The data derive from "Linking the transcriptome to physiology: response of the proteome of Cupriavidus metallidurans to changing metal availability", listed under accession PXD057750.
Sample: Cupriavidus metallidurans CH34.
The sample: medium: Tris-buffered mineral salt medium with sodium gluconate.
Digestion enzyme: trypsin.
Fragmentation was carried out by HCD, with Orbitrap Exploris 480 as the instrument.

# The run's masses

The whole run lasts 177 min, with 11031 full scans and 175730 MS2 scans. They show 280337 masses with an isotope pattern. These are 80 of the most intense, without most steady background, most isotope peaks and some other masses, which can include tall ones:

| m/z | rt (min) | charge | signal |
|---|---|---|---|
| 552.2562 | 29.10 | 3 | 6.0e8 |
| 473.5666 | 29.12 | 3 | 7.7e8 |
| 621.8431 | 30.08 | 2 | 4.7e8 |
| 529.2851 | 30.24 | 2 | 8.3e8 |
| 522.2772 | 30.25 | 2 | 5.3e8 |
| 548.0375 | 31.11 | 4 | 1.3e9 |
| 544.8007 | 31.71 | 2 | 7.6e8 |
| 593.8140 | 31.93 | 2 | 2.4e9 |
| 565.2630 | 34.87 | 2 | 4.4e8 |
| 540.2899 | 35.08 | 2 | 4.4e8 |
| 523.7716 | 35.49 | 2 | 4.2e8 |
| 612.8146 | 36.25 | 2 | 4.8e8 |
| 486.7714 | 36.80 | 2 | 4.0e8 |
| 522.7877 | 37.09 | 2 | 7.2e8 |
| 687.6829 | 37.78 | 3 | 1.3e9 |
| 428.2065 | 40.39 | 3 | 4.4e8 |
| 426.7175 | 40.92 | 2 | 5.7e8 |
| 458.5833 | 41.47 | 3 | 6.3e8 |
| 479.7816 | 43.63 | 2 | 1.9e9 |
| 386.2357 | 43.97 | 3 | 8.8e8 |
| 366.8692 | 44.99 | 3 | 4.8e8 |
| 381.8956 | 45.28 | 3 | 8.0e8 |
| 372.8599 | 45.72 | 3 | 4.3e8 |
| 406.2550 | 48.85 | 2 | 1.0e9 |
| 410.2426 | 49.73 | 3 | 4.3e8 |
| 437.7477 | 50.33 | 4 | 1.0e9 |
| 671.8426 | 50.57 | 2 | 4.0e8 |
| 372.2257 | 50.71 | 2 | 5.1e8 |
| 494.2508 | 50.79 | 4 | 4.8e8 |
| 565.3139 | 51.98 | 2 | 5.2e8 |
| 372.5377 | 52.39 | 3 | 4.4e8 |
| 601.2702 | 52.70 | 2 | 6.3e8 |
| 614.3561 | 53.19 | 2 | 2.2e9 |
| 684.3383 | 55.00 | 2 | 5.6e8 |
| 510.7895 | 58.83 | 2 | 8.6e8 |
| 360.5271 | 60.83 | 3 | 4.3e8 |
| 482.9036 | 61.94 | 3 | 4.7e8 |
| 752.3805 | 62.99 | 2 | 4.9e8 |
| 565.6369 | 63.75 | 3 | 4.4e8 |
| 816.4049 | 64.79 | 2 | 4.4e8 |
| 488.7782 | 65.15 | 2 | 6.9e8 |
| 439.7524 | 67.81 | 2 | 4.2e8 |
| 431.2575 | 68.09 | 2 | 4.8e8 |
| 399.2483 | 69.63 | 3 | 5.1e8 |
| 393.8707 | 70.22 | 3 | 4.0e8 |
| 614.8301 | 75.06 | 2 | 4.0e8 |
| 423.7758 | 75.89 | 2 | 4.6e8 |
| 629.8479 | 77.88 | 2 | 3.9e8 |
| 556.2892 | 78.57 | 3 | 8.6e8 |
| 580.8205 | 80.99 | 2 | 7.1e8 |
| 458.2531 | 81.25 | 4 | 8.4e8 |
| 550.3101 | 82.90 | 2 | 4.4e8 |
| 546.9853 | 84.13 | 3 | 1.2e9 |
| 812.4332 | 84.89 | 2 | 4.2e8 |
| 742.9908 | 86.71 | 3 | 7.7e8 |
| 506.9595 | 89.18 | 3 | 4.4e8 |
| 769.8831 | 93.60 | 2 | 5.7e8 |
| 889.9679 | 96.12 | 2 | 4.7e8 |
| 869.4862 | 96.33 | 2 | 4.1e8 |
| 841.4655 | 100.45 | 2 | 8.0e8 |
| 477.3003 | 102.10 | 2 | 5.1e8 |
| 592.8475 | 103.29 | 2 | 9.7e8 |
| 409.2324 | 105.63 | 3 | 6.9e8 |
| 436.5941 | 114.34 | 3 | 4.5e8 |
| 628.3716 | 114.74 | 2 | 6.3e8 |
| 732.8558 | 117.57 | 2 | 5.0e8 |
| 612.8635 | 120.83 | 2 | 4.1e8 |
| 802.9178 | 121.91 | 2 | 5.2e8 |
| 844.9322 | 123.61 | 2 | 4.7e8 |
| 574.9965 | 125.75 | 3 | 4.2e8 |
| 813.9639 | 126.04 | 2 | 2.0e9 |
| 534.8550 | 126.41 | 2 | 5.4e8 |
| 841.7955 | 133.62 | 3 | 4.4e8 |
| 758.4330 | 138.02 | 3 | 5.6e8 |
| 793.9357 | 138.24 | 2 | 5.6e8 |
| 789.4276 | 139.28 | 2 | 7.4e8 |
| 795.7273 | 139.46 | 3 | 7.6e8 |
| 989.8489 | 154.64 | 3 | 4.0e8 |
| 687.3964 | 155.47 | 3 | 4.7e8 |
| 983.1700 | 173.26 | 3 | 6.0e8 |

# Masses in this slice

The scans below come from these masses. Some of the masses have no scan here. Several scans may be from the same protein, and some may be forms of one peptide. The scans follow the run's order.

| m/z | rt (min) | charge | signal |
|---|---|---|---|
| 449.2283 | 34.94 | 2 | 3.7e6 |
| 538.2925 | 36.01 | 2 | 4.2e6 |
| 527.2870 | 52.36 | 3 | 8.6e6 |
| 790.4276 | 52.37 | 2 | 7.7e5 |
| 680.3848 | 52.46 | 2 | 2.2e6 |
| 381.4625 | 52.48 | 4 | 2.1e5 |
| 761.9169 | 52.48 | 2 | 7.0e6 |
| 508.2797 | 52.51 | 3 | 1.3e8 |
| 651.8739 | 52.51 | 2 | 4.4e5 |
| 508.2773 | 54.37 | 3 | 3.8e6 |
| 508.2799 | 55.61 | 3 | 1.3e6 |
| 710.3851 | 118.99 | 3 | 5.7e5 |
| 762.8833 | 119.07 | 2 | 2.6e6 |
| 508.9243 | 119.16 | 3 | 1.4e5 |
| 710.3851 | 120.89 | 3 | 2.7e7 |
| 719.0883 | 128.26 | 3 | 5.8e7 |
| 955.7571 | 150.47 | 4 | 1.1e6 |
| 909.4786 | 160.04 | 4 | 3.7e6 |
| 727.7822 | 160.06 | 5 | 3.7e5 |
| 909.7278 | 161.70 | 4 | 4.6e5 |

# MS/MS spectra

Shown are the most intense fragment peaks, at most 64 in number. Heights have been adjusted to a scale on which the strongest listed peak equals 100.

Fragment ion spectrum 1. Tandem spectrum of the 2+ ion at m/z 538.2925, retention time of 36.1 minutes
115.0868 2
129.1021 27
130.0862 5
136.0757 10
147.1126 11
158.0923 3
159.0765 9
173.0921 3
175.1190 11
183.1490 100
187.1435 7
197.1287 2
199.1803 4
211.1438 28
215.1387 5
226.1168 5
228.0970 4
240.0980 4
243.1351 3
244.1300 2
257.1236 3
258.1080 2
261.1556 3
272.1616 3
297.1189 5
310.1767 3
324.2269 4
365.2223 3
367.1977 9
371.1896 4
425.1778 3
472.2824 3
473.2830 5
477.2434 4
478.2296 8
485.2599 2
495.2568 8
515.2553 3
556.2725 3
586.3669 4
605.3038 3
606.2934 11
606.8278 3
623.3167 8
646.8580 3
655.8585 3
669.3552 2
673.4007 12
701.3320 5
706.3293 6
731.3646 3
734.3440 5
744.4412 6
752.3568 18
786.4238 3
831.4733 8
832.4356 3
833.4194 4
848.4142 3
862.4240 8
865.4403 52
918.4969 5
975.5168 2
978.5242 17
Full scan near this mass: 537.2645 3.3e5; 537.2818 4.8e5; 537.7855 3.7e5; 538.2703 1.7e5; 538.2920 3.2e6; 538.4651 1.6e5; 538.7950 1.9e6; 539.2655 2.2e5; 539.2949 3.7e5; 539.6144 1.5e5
Ions assigned:
ion	m/z
y1-H2O	129.1021
y1-NH3	130.0862
imm(Y)	136.0757
y1	147.1126
a2	183.1490
b2	211.1438
internal LE-CO	215.1387
internal EQ-H2O	240.0980
internal LE	243.1351
internal QQ	257.1236
internal EQ	258.1080
y2	310.1767
b3	324.2269
y3	367.1977
internal LEQ	371.1896
y4-H2O	477.2434
y4-NH3	478.2296
y4	495.2568
y5-NH3	606.2934
y5	623.3167
y6-H2O	734.3440
y6	752.3568
y7-NH3	848.4142
y7	865.4403
y8	978.5242
Putative peptide: PILEQQGYK (confidence 99%)

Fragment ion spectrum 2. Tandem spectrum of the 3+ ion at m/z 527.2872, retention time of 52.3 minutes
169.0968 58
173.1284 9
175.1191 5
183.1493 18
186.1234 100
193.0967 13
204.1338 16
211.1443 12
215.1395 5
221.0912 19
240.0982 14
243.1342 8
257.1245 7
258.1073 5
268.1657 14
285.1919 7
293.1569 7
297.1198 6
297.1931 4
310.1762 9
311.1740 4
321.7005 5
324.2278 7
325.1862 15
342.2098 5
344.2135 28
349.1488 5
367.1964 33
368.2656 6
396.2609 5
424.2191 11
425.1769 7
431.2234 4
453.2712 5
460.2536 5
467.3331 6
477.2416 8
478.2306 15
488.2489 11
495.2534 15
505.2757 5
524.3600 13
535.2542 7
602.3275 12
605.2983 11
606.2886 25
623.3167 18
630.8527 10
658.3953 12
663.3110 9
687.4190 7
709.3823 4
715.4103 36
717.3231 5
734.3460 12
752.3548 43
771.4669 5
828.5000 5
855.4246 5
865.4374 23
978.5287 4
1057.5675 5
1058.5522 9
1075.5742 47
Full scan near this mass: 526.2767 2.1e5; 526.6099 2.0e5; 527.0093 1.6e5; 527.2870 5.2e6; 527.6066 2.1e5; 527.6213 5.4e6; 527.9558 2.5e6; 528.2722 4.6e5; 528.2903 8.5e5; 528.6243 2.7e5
Relative to scan 1, this peptide measures about 504.27 Da heavier. Recurring here: that scan's y2, y3, y4, y5, y6, y7 and y8. Moved by the same mass: that scan's b2 to 715.4103 (b6 here), b3 to 828.5000 (b7 here).
Ions assigned:
ion	m/z
internal PI-CO	183.1493
a2	193.0967
internal PI	211.1443
internal LE-CO	215.1395
b2	221.0912
internal EQ-H2O	240.0982
internal LE	243.1342
internal QQ	257.1245
internal EQ	258.1073
internal VK[Carbamidomethyl]	285.1919
b5-NH3^2	293.1569
y2	310.1762
internal PIL	324.2278
internal GVK[Carbamidomethyl]	342.2098
internal QGY	349.1488
y3	367.1964
internal K[Carbamidomethyl]PI	396.2609
y7-H2O^2	424.2191
internal PILE	453.2712
y4-H2O	477.2416
y4-NH3	478.2306
b4-NH3	488.2489
y4	495.2534
b4	505.2757
b5	602.3275
y5-NH3	606.2886
y5	623.3167
y10^2	630.8527
a6	687.4190
internal PILEQQ	709.3823
b6	715.4103
y6-H2O	734.3460
y6	752.3548
b7	828.5000
y7	865.4374
y8	978.5287
y9-H2O	1057.5675
y9-NH3	1058.5522
y9	1075.5742
Putative peptide: YGVK[Carbamidomethyl]PILEQQGYK (confidence 85%) or something else (confidence 15%)

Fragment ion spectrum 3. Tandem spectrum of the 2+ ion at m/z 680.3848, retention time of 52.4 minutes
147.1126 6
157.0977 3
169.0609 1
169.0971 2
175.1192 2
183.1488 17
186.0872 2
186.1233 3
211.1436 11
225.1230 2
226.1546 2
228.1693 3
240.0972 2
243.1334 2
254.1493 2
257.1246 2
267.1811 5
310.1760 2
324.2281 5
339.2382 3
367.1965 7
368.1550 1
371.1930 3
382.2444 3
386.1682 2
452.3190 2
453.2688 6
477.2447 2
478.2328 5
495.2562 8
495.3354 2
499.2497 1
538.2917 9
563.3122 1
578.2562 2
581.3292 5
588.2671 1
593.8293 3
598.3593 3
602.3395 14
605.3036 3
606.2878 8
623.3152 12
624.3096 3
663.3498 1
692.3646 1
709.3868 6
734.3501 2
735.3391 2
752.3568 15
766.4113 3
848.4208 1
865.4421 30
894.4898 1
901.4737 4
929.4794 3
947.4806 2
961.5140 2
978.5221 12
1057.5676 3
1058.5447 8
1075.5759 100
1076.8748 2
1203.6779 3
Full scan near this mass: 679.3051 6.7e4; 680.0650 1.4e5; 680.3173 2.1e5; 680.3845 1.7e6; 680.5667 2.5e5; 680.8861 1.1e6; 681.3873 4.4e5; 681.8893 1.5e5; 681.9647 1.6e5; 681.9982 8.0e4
Against scan 2, this peptide measures about 220.08 Da lighter. Recurring here: scan 2's y2, y3, y4, y5, y6, y7, y8 and y9. Shifted by that mass: scan 2's b5 to 382.2444 (b4 here).
Ions assigned:
ion	m/z
y1	147.1126
b2	157.0977
internal PI-CO	183.1488
internal QG	186.0872
internal PI	211.1436
internal LE-H2O	225.1230
internal KP	226.1546
internal VK	228.1693
internal LE	243.1334
internal QQ	257.1246
b3-H2O	267.1811
y2	310.1760
internal PIL	324.2281
internal KPI	339.2382
y3	367.1965
internal EQQ-H2O	368.1550
internal LEQ	371.1930
b4	382.2444
internal EQQ	386.1682
internal PILE	453.2688
y4-H2O	477.2447
y4-NH3	478.2328
y4	495.2562
internal LEQQ	499.2497
y9^2	538.2917
internal PILEQ	581.3292
y10-NH3^2	593.8293
y10^2	602.3395
y5-NH3	606.2878
y5	623.3152
internal PILEQQ	709.3868
y6-H2O	734.3501
y6	752.3568
y7-NH3	848.4208
y7	865.4421
y8	978.5221
y9-H2O	1057.5676
y9-NH3	1058.5447
y9	1075.5759
y10	1203.6779
Putative peptide: GVKPILEQQGYK (confidence 99%)

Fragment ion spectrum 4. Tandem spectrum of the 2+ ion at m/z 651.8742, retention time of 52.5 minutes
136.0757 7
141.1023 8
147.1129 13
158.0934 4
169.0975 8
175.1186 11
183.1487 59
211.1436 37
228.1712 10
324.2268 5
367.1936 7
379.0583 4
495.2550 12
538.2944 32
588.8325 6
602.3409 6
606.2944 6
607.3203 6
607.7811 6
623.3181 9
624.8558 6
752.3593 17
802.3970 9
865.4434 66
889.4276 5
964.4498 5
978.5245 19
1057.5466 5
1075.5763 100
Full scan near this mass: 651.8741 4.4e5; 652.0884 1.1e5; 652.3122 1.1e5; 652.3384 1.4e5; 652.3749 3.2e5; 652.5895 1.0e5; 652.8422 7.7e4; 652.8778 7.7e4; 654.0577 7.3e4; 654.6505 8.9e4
Relative to scan 3, the neutral mass is about 57.02 Da lighter. Recurring here: that scan's y4, y5, y6, y7, y8, y9, y9^2 and y10^2.
Ions assigned:
ion	m/z
imm(Y)	136.0757
y1	147.1129
b2-NH3	211.1436
b2	228.1712
internal PIL	324.2268
y3	367.1936
y4	495.2550
y9^2	538.2944
y10^2	602.3409
y5-NH3	606.2944
y5	623.3181
y6	752.3593
y7	865.4434
y8	978.5245
y9	1075.5763
Putative peptide: VKPILEQQGYK (confidence 99%)

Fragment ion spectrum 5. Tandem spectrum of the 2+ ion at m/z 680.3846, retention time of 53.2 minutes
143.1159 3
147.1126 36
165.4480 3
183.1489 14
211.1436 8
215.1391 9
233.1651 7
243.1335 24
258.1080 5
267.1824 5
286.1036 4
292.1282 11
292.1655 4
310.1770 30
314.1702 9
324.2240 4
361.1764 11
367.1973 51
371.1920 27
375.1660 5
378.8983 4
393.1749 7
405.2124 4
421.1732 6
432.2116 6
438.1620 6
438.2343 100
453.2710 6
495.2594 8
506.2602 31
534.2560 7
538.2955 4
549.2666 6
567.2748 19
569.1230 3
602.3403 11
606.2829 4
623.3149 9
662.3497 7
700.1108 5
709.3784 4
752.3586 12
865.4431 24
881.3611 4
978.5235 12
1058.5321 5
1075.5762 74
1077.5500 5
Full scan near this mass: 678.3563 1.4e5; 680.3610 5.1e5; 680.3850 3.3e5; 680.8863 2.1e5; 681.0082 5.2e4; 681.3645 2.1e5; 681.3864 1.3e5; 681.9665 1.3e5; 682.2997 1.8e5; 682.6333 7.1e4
The same precursor as scan 3. The peaks in common include scan 3's y4, y5, y6, y7, y8, y9, y9^2 and y10^2.
Ions assigned:
ion	m/z
y1	147.1126
internal PI-CO	183.1489
internal PI	211.1436
internal LE-CO	215.1391
internal LE	243.1335
internal EQ	258.1080
b3-H2O	267.1824
y2-H2O	292.1655
y2	310.1770
y3	367.1973
internal LEQ	371.1920
internal PILE	453.2710
y4	495.2594
y9^2	538.2955
y10^2	602.3403
y5-NH3	606.2829
y5	623.3149
y6	752.3586
y7	865.4431
y8	978.5235
y9	1075.5762
Putative peptide: GVKPILEQQGYK (confidence 99%)

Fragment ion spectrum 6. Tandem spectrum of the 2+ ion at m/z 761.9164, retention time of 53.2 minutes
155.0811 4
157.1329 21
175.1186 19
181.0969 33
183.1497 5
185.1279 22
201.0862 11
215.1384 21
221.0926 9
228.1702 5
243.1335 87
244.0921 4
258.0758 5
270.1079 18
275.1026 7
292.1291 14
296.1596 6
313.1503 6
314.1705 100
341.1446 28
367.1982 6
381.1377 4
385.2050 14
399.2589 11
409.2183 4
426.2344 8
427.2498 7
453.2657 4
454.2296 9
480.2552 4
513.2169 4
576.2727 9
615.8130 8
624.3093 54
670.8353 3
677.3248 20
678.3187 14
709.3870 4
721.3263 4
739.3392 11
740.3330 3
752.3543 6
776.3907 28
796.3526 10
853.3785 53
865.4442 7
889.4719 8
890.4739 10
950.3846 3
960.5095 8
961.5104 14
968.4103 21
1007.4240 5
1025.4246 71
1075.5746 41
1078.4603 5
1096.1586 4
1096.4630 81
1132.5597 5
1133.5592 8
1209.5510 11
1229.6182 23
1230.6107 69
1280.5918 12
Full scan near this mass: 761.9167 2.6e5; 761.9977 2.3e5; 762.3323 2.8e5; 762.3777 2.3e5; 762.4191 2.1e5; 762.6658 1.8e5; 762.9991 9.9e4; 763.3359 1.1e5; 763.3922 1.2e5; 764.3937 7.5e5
Compared with scan 2, this peptide measures about 57.02 Da lighter. Recurring here: scan 2's b2, y3, y6, y7 and y9.
Ions assigned:
ion	m/z
b2	221.0926
y3	367.1982
y6	752.3543
y7	865.4442
y8-H2O	960.5095
y8-NH3	961.5104
y9	1075.5746
Putative peptide: YGVKPILEQQGYK (confidence 90%)
Likely co-fragmented peptide: YQPGDAIVTGATGDR (2+), giving y1 175.1186, b2 292.1291, y6 576.2727, y7 677.3248, y8 776.3907, y9 889.4719, y12 1132.5597, y13 1229.6182

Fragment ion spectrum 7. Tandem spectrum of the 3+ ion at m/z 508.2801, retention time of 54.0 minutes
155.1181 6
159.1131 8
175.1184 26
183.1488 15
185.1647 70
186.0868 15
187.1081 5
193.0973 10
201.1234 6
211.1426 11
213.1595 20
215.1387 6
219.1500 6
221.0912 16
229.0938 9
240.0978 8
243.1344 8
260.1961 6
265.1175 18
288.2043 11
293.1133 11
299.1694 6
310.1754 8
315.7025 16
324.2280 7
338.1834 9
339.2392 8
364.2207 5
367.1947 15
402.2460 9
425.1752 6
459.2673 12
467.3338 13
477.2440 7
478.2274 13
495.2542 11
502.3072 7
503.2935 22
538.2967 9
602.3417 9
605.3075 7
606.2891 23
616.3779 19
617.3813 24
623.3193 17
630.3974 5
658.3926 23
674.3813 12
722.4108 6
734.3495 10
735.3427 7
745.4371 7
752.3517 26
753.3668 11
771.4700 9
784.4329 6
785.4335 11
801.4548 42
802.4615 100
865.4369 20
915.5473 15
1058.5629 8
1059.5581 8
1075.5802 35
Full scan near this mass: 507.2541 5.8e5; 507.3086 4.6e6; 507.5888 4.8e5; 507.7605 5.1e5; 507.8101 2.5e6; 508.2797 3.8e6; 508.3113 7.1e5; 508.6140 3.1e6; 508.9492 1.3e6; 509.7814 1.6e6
The same neutral mass as scan 6, in a different charge state. The peaks in common include scan 6's b2, y3, y6, y7 and y9.
Ions assigned:
ion	m/z
a2	193.0973
b2	221.0912
y2	310.1754
internal PIL	324.2280
internal KPI	339.2392
y3	367.1947
y4-H2O	477.2440
y4-NH3	478.2274
y4	495.2542
y9^2	538.2967
y10^2	602.3417
y5-NH3	606.2891
y5	623.3193
a6	630.3974
b6	658.3926
y6-H2O	734.3495
y6-NH3	735.3427
y6	752.3517
b7	771.4700
y7	865.4369
y9-NH3	1058.5629
y9-NH3 M+1	1059.5581
y9	1075.5802
Putative peptide: YGVKPILEQQGYK (confidence 99%)
Likely co-fragmented peptide: VLGQLTGAVR (2+), giving y1 175.1184, b2 213.1595, y4 402.2460, y5 503.2935, y6 616.3779, y8 801.4548

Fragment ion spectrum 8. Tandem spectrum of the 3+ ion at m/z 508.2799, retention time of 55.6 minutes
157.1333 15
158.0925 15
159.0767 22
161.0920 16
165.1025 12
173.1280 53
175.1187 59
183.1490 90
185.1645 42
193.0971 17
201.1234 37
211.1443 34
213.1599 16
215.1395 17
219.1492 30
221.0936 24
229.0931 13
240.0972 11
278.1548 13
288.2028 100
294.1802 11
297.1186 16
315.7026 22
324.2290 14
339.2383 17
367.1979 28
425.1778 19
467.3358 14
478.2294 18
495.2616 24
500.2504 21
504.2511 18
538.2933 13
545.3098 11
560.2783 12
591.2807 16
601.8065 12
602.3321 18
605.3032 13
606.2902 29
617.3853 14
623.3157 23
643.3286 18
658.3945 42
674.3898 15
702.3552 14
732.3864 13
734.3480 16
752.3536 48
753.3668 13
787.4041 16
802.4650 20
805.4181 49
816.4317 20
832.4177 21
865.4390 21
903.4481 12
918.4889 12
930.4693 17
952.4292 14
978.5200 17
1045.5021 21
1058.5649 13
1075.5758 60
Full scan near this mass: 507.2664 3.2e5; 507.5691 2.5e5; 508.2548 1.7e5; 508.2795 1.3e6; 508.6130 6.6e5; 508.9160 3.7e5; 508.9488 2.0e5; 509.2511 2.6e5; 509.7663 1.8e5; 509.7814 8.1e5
Same neutral mass as scan 6, at another charge, but 2 min later. Shared peaks include scan 6's b2, y3, y6, y7 and y9.
Ions assigned:
ion	m/z
a2	193.0971
b2	221.0936
internal PIL	324.2290
internal KPI	339.2383
y3	367.1979
y4-NH3	478.2294
y4	495.2616
y9^2	538.2933
b5	545.3098
y10^2	602.3321
y5-NH3	606.2902
y5	623.3157
b6	658.3945
y6-H2O	734.3480
y6	752.3536
y7	865.4390
y8	978.5200
y9-NH3	1058.5649
y9	1075.5758
Putative peptide: YGVKPILEQQGYK (confidence 99%)

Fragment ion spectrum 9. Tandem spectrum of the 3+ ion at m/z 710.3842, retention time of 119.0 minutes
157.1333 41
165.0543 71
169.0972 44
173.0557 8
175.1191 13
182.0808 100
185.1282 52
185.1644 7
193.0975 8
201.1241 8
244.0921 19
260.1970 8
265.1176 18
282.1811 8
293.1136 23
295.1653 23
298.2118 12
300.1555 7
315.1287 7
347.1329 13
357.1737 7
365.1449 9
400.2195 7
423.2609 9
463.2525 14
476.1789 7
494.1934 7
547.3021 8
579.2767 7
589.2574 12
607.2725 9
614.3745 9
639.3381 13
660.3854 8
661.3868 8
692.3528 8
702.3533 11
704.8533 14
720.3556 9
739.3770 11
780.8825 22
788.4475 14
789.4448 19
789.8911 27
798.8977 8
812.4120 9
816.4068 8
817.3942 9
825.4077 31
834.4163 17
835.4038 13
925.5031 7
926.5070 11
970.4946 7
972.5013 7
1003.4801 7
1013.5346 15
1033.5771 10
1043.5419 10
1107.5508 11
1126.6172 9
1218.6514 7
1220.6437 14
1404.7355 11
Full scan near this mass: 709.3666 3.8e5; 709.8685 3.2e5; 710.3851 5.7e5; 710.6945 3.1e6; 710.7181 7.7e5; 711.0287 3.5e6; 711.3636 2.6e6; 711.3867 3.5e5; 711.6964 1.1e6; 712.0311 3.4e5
Ions assigned:
ion	m/z
a2	157.1333
b2	185.1282
y2	260.1970
b3	298.2118
y3	423.2609
y8	1033.5771
y10	1218.6514
y12	1404.7355
Putative peptide: LALADGAIDANAFQHVVYLK (confidence 80%) or something else (confidence 20%)

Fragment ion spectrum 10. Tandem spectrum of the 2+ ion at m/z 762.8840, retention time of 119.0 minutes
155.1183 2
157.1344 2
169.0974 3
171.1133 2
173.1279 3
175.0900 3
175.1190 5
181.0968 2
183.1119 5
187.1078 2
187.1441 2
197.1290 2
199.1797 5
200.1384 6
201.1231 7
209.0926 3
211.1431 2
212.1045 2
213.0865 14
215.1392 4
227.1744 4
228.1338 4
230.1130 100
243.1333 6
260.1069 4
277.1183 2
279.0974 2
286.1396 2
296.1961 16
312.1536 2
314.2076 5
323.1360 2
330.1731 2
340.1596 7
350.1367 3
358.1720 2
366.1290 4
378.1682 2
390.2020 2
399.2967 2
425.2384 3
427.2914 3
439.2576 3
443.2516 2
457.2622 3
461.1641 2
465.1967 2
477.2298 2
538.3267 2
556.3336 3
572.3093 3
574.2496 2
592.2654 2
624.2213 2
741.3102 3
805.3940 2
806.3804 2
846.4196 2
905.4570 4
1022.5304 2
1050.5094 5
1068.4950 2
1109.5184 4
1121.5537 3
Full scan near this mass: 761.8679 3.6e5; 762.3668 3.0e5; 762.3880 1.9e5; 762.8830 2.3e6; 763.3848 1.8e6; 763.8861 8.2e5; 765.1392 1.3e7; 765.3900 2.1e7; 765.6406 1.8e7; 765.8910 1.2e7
Ions assigned:
ion	m/z
a2	173.1279
b2-H2O	183.1119
internal TI-CO	187.1441
internal TI-H2O	197.1290
internal II-CO	199.1797
internal VQ-CO	200.1384
b2	201.1231
y2-H2O	212.1045
y2-NH3	213.0865
internal TI	215.1392
internal II	227.1744
internal VQ	228.1338
y2	230.1130
internal IE	243.1333
internal EF	277.1183
internal DY	279.0974
b3-H2O	296.1961
b3	314.2076
y3-H2O	340.1596
internal FSD	350.1367
y3	358.1720
internal SDY	366.1290
internal DYV	378.1682
internal IEF	390.2020
a4	399.2967
b4	427.2914
internal TIIE	457.2622
internal SDYV	465.1967
b5-H2O	538.3267
b5	556.3336
b8	905.4570
b9-H2O	1050.5094
Putative peptide: VTIIEFSDYVQPN (confidence 99%)

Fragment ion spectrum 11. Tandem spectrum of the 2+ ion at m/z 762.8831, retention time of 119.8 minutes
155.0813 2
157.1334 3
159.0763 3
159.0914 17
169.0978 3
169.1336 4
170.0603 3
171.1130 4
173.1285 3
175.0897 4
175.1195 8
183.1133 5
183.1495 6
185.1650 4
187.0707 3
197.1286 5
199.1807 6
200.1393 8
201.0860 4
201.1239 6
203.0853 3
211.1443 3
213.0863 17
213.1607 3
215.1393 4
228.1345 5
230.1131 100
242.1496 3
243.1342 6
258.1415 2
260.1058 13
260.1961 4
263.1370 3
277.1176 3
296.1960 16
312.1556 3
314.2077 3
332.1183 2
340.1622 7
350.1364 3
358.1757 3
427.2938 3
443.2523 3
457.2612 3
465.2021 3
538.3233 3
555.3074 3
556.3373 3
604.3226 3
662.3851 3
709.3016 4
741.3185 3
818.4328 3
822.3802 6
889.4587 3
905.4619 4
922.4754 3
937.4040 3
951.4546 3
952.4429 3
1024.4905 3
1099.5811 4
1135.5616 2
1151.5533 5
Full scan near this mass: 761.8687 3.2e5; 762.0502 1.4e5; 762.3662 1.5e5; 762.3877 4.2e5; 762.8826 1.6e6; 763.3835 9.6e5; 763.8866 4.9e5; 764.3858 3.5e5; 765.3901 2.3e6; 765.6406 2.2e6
Same precursor as scan 10. The peaks in common include scan 10's b2, b3, b4, b5, b8, y2 and y3.
Ions assigned:
ion	m/z
a2	173.1285
b2-H2O	183.1133
internal TI-H2O	197.1286
internal VQ-CO	200.1393
b2	201.1239
y2-NH3	213.0863
internal TI	215.1393
internal VQ	228.1345
y2	230.1131
internal IE	243.1342
internal EF	277.1176
b3-H2O	296.1960
b3	314.2077
y3-H2O	340.1622
internal FSD	350.1364
y3	358.1757
b4	427.2938
internal SDYV	465.2021
b5-H2O	538.3233
b5	556.3373
b8	905.4619
Putative peptide: VTIIEFSDYVQPN (confidence 99%)

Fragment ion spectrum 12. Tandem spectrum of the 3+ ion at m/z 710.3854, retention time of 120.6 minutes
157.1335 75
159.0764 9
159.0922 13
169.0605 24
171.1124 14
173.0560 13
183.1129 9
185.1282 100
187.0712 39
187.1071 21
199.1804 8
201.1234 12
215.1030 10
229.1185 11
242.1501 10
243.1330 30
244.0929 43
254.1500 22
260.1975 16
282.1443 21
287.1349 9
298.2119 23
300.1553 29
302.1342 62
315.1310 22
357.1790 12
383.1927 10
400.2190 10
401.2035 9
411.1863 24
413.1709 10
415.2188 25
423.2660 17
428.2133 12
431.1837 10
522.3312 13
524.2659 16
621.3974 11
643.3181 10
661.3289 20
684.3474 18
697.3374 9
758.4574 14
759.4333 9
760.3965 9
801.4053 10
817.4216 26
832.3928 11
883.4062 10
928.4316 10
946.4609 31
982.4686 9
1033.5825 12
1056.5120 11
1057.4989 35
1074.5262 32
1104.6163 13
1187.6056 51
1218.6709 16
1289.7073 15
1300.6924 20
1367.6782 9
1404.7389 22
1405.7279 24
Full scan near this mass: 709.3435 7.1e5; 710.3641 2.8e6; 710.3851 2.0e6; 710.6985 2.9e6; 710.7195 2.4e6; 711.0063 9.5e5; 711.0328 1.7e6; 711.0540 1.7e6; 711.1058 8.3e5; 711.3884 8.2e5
Ions assigned:
ion	m/z
a2	157.1335
b2	185.1282
internal GAI	242.1501
internal ADG	244.0929
y2	260.1975
b3	298.2119
internal LAD	300.1553
internal ADGA	315.1310
internal LADG	357.1790
y3	423.2660
y4	522.3312
y5	621.3974
y6	758.4574
y8	1033.5825
y9	1104.6163
y10	1218.6709
y11	1289.7073
y12	1404.7389
Putative peptide: LALADGAIDANAFQHVVYLK (confidence 99%)

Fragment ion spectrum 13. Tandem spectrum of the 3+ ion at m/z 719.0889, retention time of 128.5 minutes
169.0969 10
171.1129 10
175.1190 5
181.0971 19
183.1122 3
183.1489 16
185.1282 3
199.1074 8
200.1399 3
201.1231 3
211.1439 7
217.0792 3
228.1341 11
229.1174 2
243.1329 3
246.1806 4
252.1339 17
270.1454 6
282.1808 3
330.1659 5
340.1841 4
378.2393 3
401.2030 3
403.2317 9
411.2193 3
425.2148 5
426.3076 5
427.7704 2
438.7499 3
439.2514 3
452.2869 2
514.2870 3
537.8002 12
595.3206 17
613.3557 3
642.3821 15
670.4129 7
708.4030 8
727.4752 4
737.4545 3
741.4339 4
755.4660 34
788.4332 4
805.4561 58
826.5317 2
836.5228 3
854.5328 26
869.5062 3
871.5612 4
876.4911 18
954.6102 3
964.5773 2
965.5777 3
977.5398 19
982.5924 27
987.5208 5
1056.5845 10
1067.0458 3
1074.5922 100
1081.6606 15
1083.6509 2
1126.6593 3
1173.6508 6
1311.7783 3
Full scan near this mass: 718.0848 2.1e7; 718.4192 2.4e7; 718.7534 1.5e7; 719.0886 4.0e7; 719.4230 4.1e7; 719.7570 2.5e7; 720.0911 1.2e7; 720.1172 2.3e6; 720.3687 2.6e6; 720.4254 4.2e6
Ions assigned:
ion	m/z
internal AP	169.0969
internal IG	171.1129
y1	175.1190
internal PT-H2O	181.0971
internal LS-H2O	183.1122
internal PI-CO	183.1489
internal LA	185.1282
internal PT	199.1074
internal VQ-CO	200.1399
internal LS	201.1231
internal PI	211.1439
internal VQ	228.1341
internal EI	243.1329
internal PTA-H2O	252.1339
internal PTA	270.1454
internal API	282.1808
internal LSE	330.1659
b7^2	378.2393
internal ALSE	401.2030
y7^2	403.2317
y3	425.2148
b4	426.3076
b8^2	427.7704
y8^2	438.7499
y10^2	537.8002
y5	595.3206
b6	642.3821
y6	708.4030
a7	727.4752
b7-H2O	737.4545
b7	755.4660
y7-NH3	788.4332
y7	805.4561
b8-H2O	836.5228
b8	854.5328
y8	876.4911
b9-H2O	964.5773
y9	977.5398
b9	982.5924
y10-H2O	1056.5845
y10	1074.5922
b10	1081.6606
Putative peptide: KLALSEIVQVPTAPIGIYSR (confidence 98%)

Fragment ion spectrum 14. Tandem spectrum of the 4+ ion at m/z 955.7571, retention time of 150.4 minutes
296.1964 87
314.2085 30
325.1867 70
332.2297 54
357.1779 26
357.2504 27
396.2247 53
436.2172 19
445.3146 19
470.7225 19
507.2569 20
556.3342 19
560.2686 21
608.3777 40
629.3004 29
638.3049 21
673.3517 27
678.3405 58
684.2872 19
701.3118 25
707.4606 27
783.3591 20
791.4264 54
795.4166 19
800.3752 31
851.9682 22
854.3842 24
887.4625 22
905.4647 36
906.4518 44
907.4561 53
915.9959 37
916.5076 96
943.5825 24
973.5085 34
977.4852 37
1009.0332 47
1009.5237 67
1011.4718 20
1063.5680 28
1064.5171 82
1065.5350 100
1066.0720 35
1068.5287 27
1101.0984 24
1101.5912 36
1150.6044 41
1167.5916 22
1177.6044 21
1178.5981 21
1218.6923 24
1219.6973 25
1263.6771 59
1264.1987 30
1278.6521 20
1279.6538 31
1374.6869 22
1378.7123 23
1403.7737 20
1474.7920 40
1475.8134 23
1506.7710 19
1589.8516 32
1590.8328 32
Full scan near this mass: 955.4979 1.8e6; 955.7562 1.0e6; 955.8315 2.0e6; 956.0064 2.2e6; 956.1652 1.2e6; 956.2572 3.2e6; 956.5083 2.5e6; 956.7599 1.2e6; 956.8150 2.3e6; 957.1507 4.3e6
Relative to scan 10, this peptide measures about 2295.25 Da heavier. The peaks in common include scan 10's b3, b5 and b8.
Ions assigned:
ion	m/z
b3-H2O	296.1964
b3	314.2085
internal VQP	325.1867
y2	332.2297
internal LADG	357.1779
internal PNLA	396.2247
y3	445.3146
b5	556.3342
y4	608.3777
y13^2	795.4166
y14^2	851.9682
b8-H2O	887.4625
b8	905.4647
y16^2	915.9959
y7	943.5825
y17^2	973.5085
y18^2	1009.0332
b9	1068.5287
y20^2	1101.0984
y20^2 M+1	1101.5912
b10	1167.5916
y9	1218.6923
y9 M+1	1219.6973
b12-H2O	1374.6869
y11	1403.7737
y12	1474.7920
b13	1506.7710
y13	1589.8516
Putative peptide: VTIIEFSDYVQPNLALADGAIDANAFQHVVYLK[Carbamidomethyl]K (confidence 65%) or VTIIEFSDYVQPNLALADGAIDANAFQHVVYLKK[Carbamidomethyl] (confidence 5%) or something else (confidence 30%)
Same sequence; the site is what is uncertain.

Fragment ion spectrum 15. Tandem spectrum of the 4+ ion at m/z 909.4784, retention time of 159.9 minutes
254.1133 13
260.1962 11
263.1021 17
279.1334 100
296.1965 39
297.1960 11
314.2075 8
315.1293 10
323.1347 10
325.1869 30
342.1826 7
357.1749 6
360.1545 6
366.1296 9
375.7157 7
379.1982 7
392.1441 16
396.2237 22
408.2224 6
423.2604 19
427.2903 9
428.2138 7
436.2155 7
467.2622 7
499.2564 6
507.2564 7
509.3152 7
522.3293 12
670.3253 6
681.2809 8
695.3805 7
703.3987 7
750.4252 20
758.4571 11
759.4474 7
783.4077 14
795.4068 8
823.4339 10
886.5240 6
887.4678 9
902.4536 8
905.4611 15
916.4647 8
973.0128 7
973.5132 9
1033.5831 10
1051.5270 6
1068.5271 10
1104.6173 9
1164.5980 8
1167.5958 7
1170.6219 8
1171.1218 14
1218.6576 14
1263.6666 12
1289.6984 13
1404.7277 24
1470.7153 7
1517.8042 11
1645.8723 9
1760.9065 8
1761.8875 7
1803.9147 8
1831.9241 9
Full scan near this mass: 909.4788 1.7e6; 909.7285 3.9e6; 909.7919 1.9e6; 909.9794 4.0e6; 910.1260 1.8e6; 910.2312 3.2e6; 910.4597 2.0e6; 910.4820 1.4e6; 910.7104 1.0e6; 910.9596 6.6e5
Relative to scan 12, the neutral mass is about 1505.75 Da heavier. Recurring here: scan 12's y3, y4, y6, y8, y9, y10, y11 and y12.
Ions assigned:
ion	m/z
y2	260.1962
b3-H2O	296.1965
b3	314.2075
internal ADGA	315.1293
internal VQP	325.1869
internal LADG	357.1749
internal SDY	366.1296
internal PNLA	396.2237
y3	423.2604
b4	427.2903
y4	522.3293
b6	703.3987
y6	758.4571
y15^2	823.4339
y7	886.5240
b8	905.4611
y17^2	916.4647
y18^2	973.0128
y18^2 M+1	973.5132
y8	1033.5831
b9	1068.5271
y9	1104.6173
b10	1167.5958
y22^2	1170.6219
y22^2 M+1	1171.1218
y10	1218.6576
y11	1289.6984
y12	1404.7277
y13	1517.8042
y15	1645.8723
y16	1760.9065
y17	1831.9241
Putative peptide: VTIIEFSDYVQPNLALADGAIDANAFQHVVYLK (confidence 99%)

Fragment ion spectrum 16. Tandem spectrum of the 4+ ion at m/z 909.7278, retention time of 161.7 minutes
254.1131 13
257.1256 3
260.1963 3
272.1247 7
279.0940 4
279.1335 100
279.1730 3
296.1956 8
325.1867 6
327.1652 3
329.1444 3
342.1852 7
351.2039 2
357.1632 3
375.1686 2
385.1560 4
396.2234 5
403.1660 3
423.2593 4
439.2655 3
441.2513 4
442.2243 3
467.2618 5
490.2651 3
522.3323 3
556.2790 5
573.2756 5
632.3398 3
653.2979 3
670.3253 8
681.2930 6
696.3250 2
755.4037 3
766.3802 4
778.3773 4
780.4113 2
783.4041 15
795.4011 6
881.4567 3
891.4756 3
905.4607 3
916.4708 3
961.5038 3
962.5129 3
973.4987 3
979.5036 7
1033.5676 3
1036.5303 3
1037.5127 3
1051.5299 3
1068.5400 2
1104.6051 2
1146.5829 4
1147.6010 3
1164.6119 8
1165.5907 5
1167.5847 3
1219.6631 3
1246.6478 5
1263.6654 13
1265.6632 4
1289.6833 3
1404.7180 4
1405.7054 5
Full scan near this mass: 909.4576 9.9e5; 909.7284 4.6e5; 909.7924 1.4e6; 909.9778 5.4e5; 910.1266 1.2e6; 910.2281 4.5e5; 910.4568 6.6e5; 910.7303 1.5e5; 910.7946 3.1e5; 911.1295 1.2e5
Ions assigned:
ion	m/z
y2	260.1963
b3-H2O	296.1956
y3	423.2593
y4	522.3323
b8	905.4607
y17^2	916.4708
y8	1033.5676
b9	1068.5400
y9	1104.6051
b10	1167.5847
y11	1289.6833
y12	1404.7180
Putative peptide: VTIIEFSDYVQPNLALADGAIDANAFQHVVYLK at M+1 (confidence 85%) or something else (confidence 15%)

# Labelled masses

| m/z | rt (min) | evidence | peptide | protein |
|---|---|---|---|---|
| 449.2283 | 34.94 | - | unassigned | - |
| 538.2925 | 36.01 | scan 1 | PILEQQGYK | Lipoprotein (Q1LDC6) |
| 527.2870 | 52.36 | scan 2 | YGVK[Carbamidomethyl]PILEQQGYK | Lipoprotein (Q1LDC6) |
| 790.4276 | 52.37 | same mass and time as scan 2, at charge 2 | YGVK[Carbamidomethyl]PILEQQGYK | Lipoprotein (Q1LDC6) |
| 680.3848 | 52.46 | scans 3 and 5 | GVKPILEQQGYK | Lipoprotein (Q1LDC6) |
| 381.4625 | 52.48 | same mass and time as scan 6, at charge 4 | YGVKPILEQQGYK | Lipoprotein (Q1LDC6) |
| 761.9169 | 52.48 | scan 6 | YGVKPILEQQGYK | Lipoprotein (Q1LDC6) |
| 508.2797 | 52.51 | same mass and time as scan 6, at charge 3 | YGVKPILEQQGYK | Lipoprotein (Q1LDC6) |
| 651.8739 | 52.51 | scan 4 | VKPILEQQGYK | Lipoprotein (Q1LDC6) |
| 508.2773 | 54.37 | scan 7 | YGVKPILEQQGYK | Lipoprotein (Q1LDC6) |
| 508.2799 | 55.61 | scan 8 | YGVKPILEQQGYK | Lipoprotein (Q1LDC6) |
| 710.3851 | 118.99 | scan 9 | LALADGAIDANAFQHVVYLK (uncertain) | Lipoprotein (Q1LDC6), if the peptide is right |
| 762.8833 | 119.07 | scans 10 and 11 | VTIIEFSDYVQPN | Lipoprotein (Q1LDC6) |
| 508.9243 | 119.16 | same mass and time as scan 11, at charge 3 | VTIIEFSDYVQPN | Lipoprotein (Q1LDC6) |
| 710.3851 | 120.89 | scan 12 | LALADGAIDANAFQHVVYLK | Lipoprotein (Q1LDC6) |
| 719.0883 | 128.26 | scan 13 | KLALSEIVQVPTAPIGIYSR | Lipoprotein (Q1LDC6) |
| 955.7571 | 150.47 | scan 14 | VTIIEFSDYVQPNLALADGAIDANAFQHVVYLK[Carbamidomethyl]K (uncertain) | Lipoprotein (Q1LDC6), if the peptide is right |
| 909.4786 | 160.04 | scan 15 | VTIIEFSDYVQPNLALADGAIDANAFQHVVYLK | Lipoprotein (Q1LDC6) |
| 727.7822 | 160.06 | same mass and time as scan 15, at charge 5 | VTIIEFSDYVQPNLALADGAIDANAFQHVVYLK | Lipoprotein (Q1LDC6) |
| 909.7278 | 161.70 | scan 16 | VTIIEFSDYVQPNLALADGAIDANAFQHVVYLK at M+1 | Lipoprotein (Q1LDC6) |

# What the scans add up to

- Scans 1, 2, 3, 4, 5, 6, 7, 8, 10, 11, 12, 13, 15 and 16: 8 peptides of Lipoprotein (Rmet_4988, Q1LDC6). These scans cover residues 47-92 and 99-118 of its 270 residues. Scans 9 and 14 may belong here too.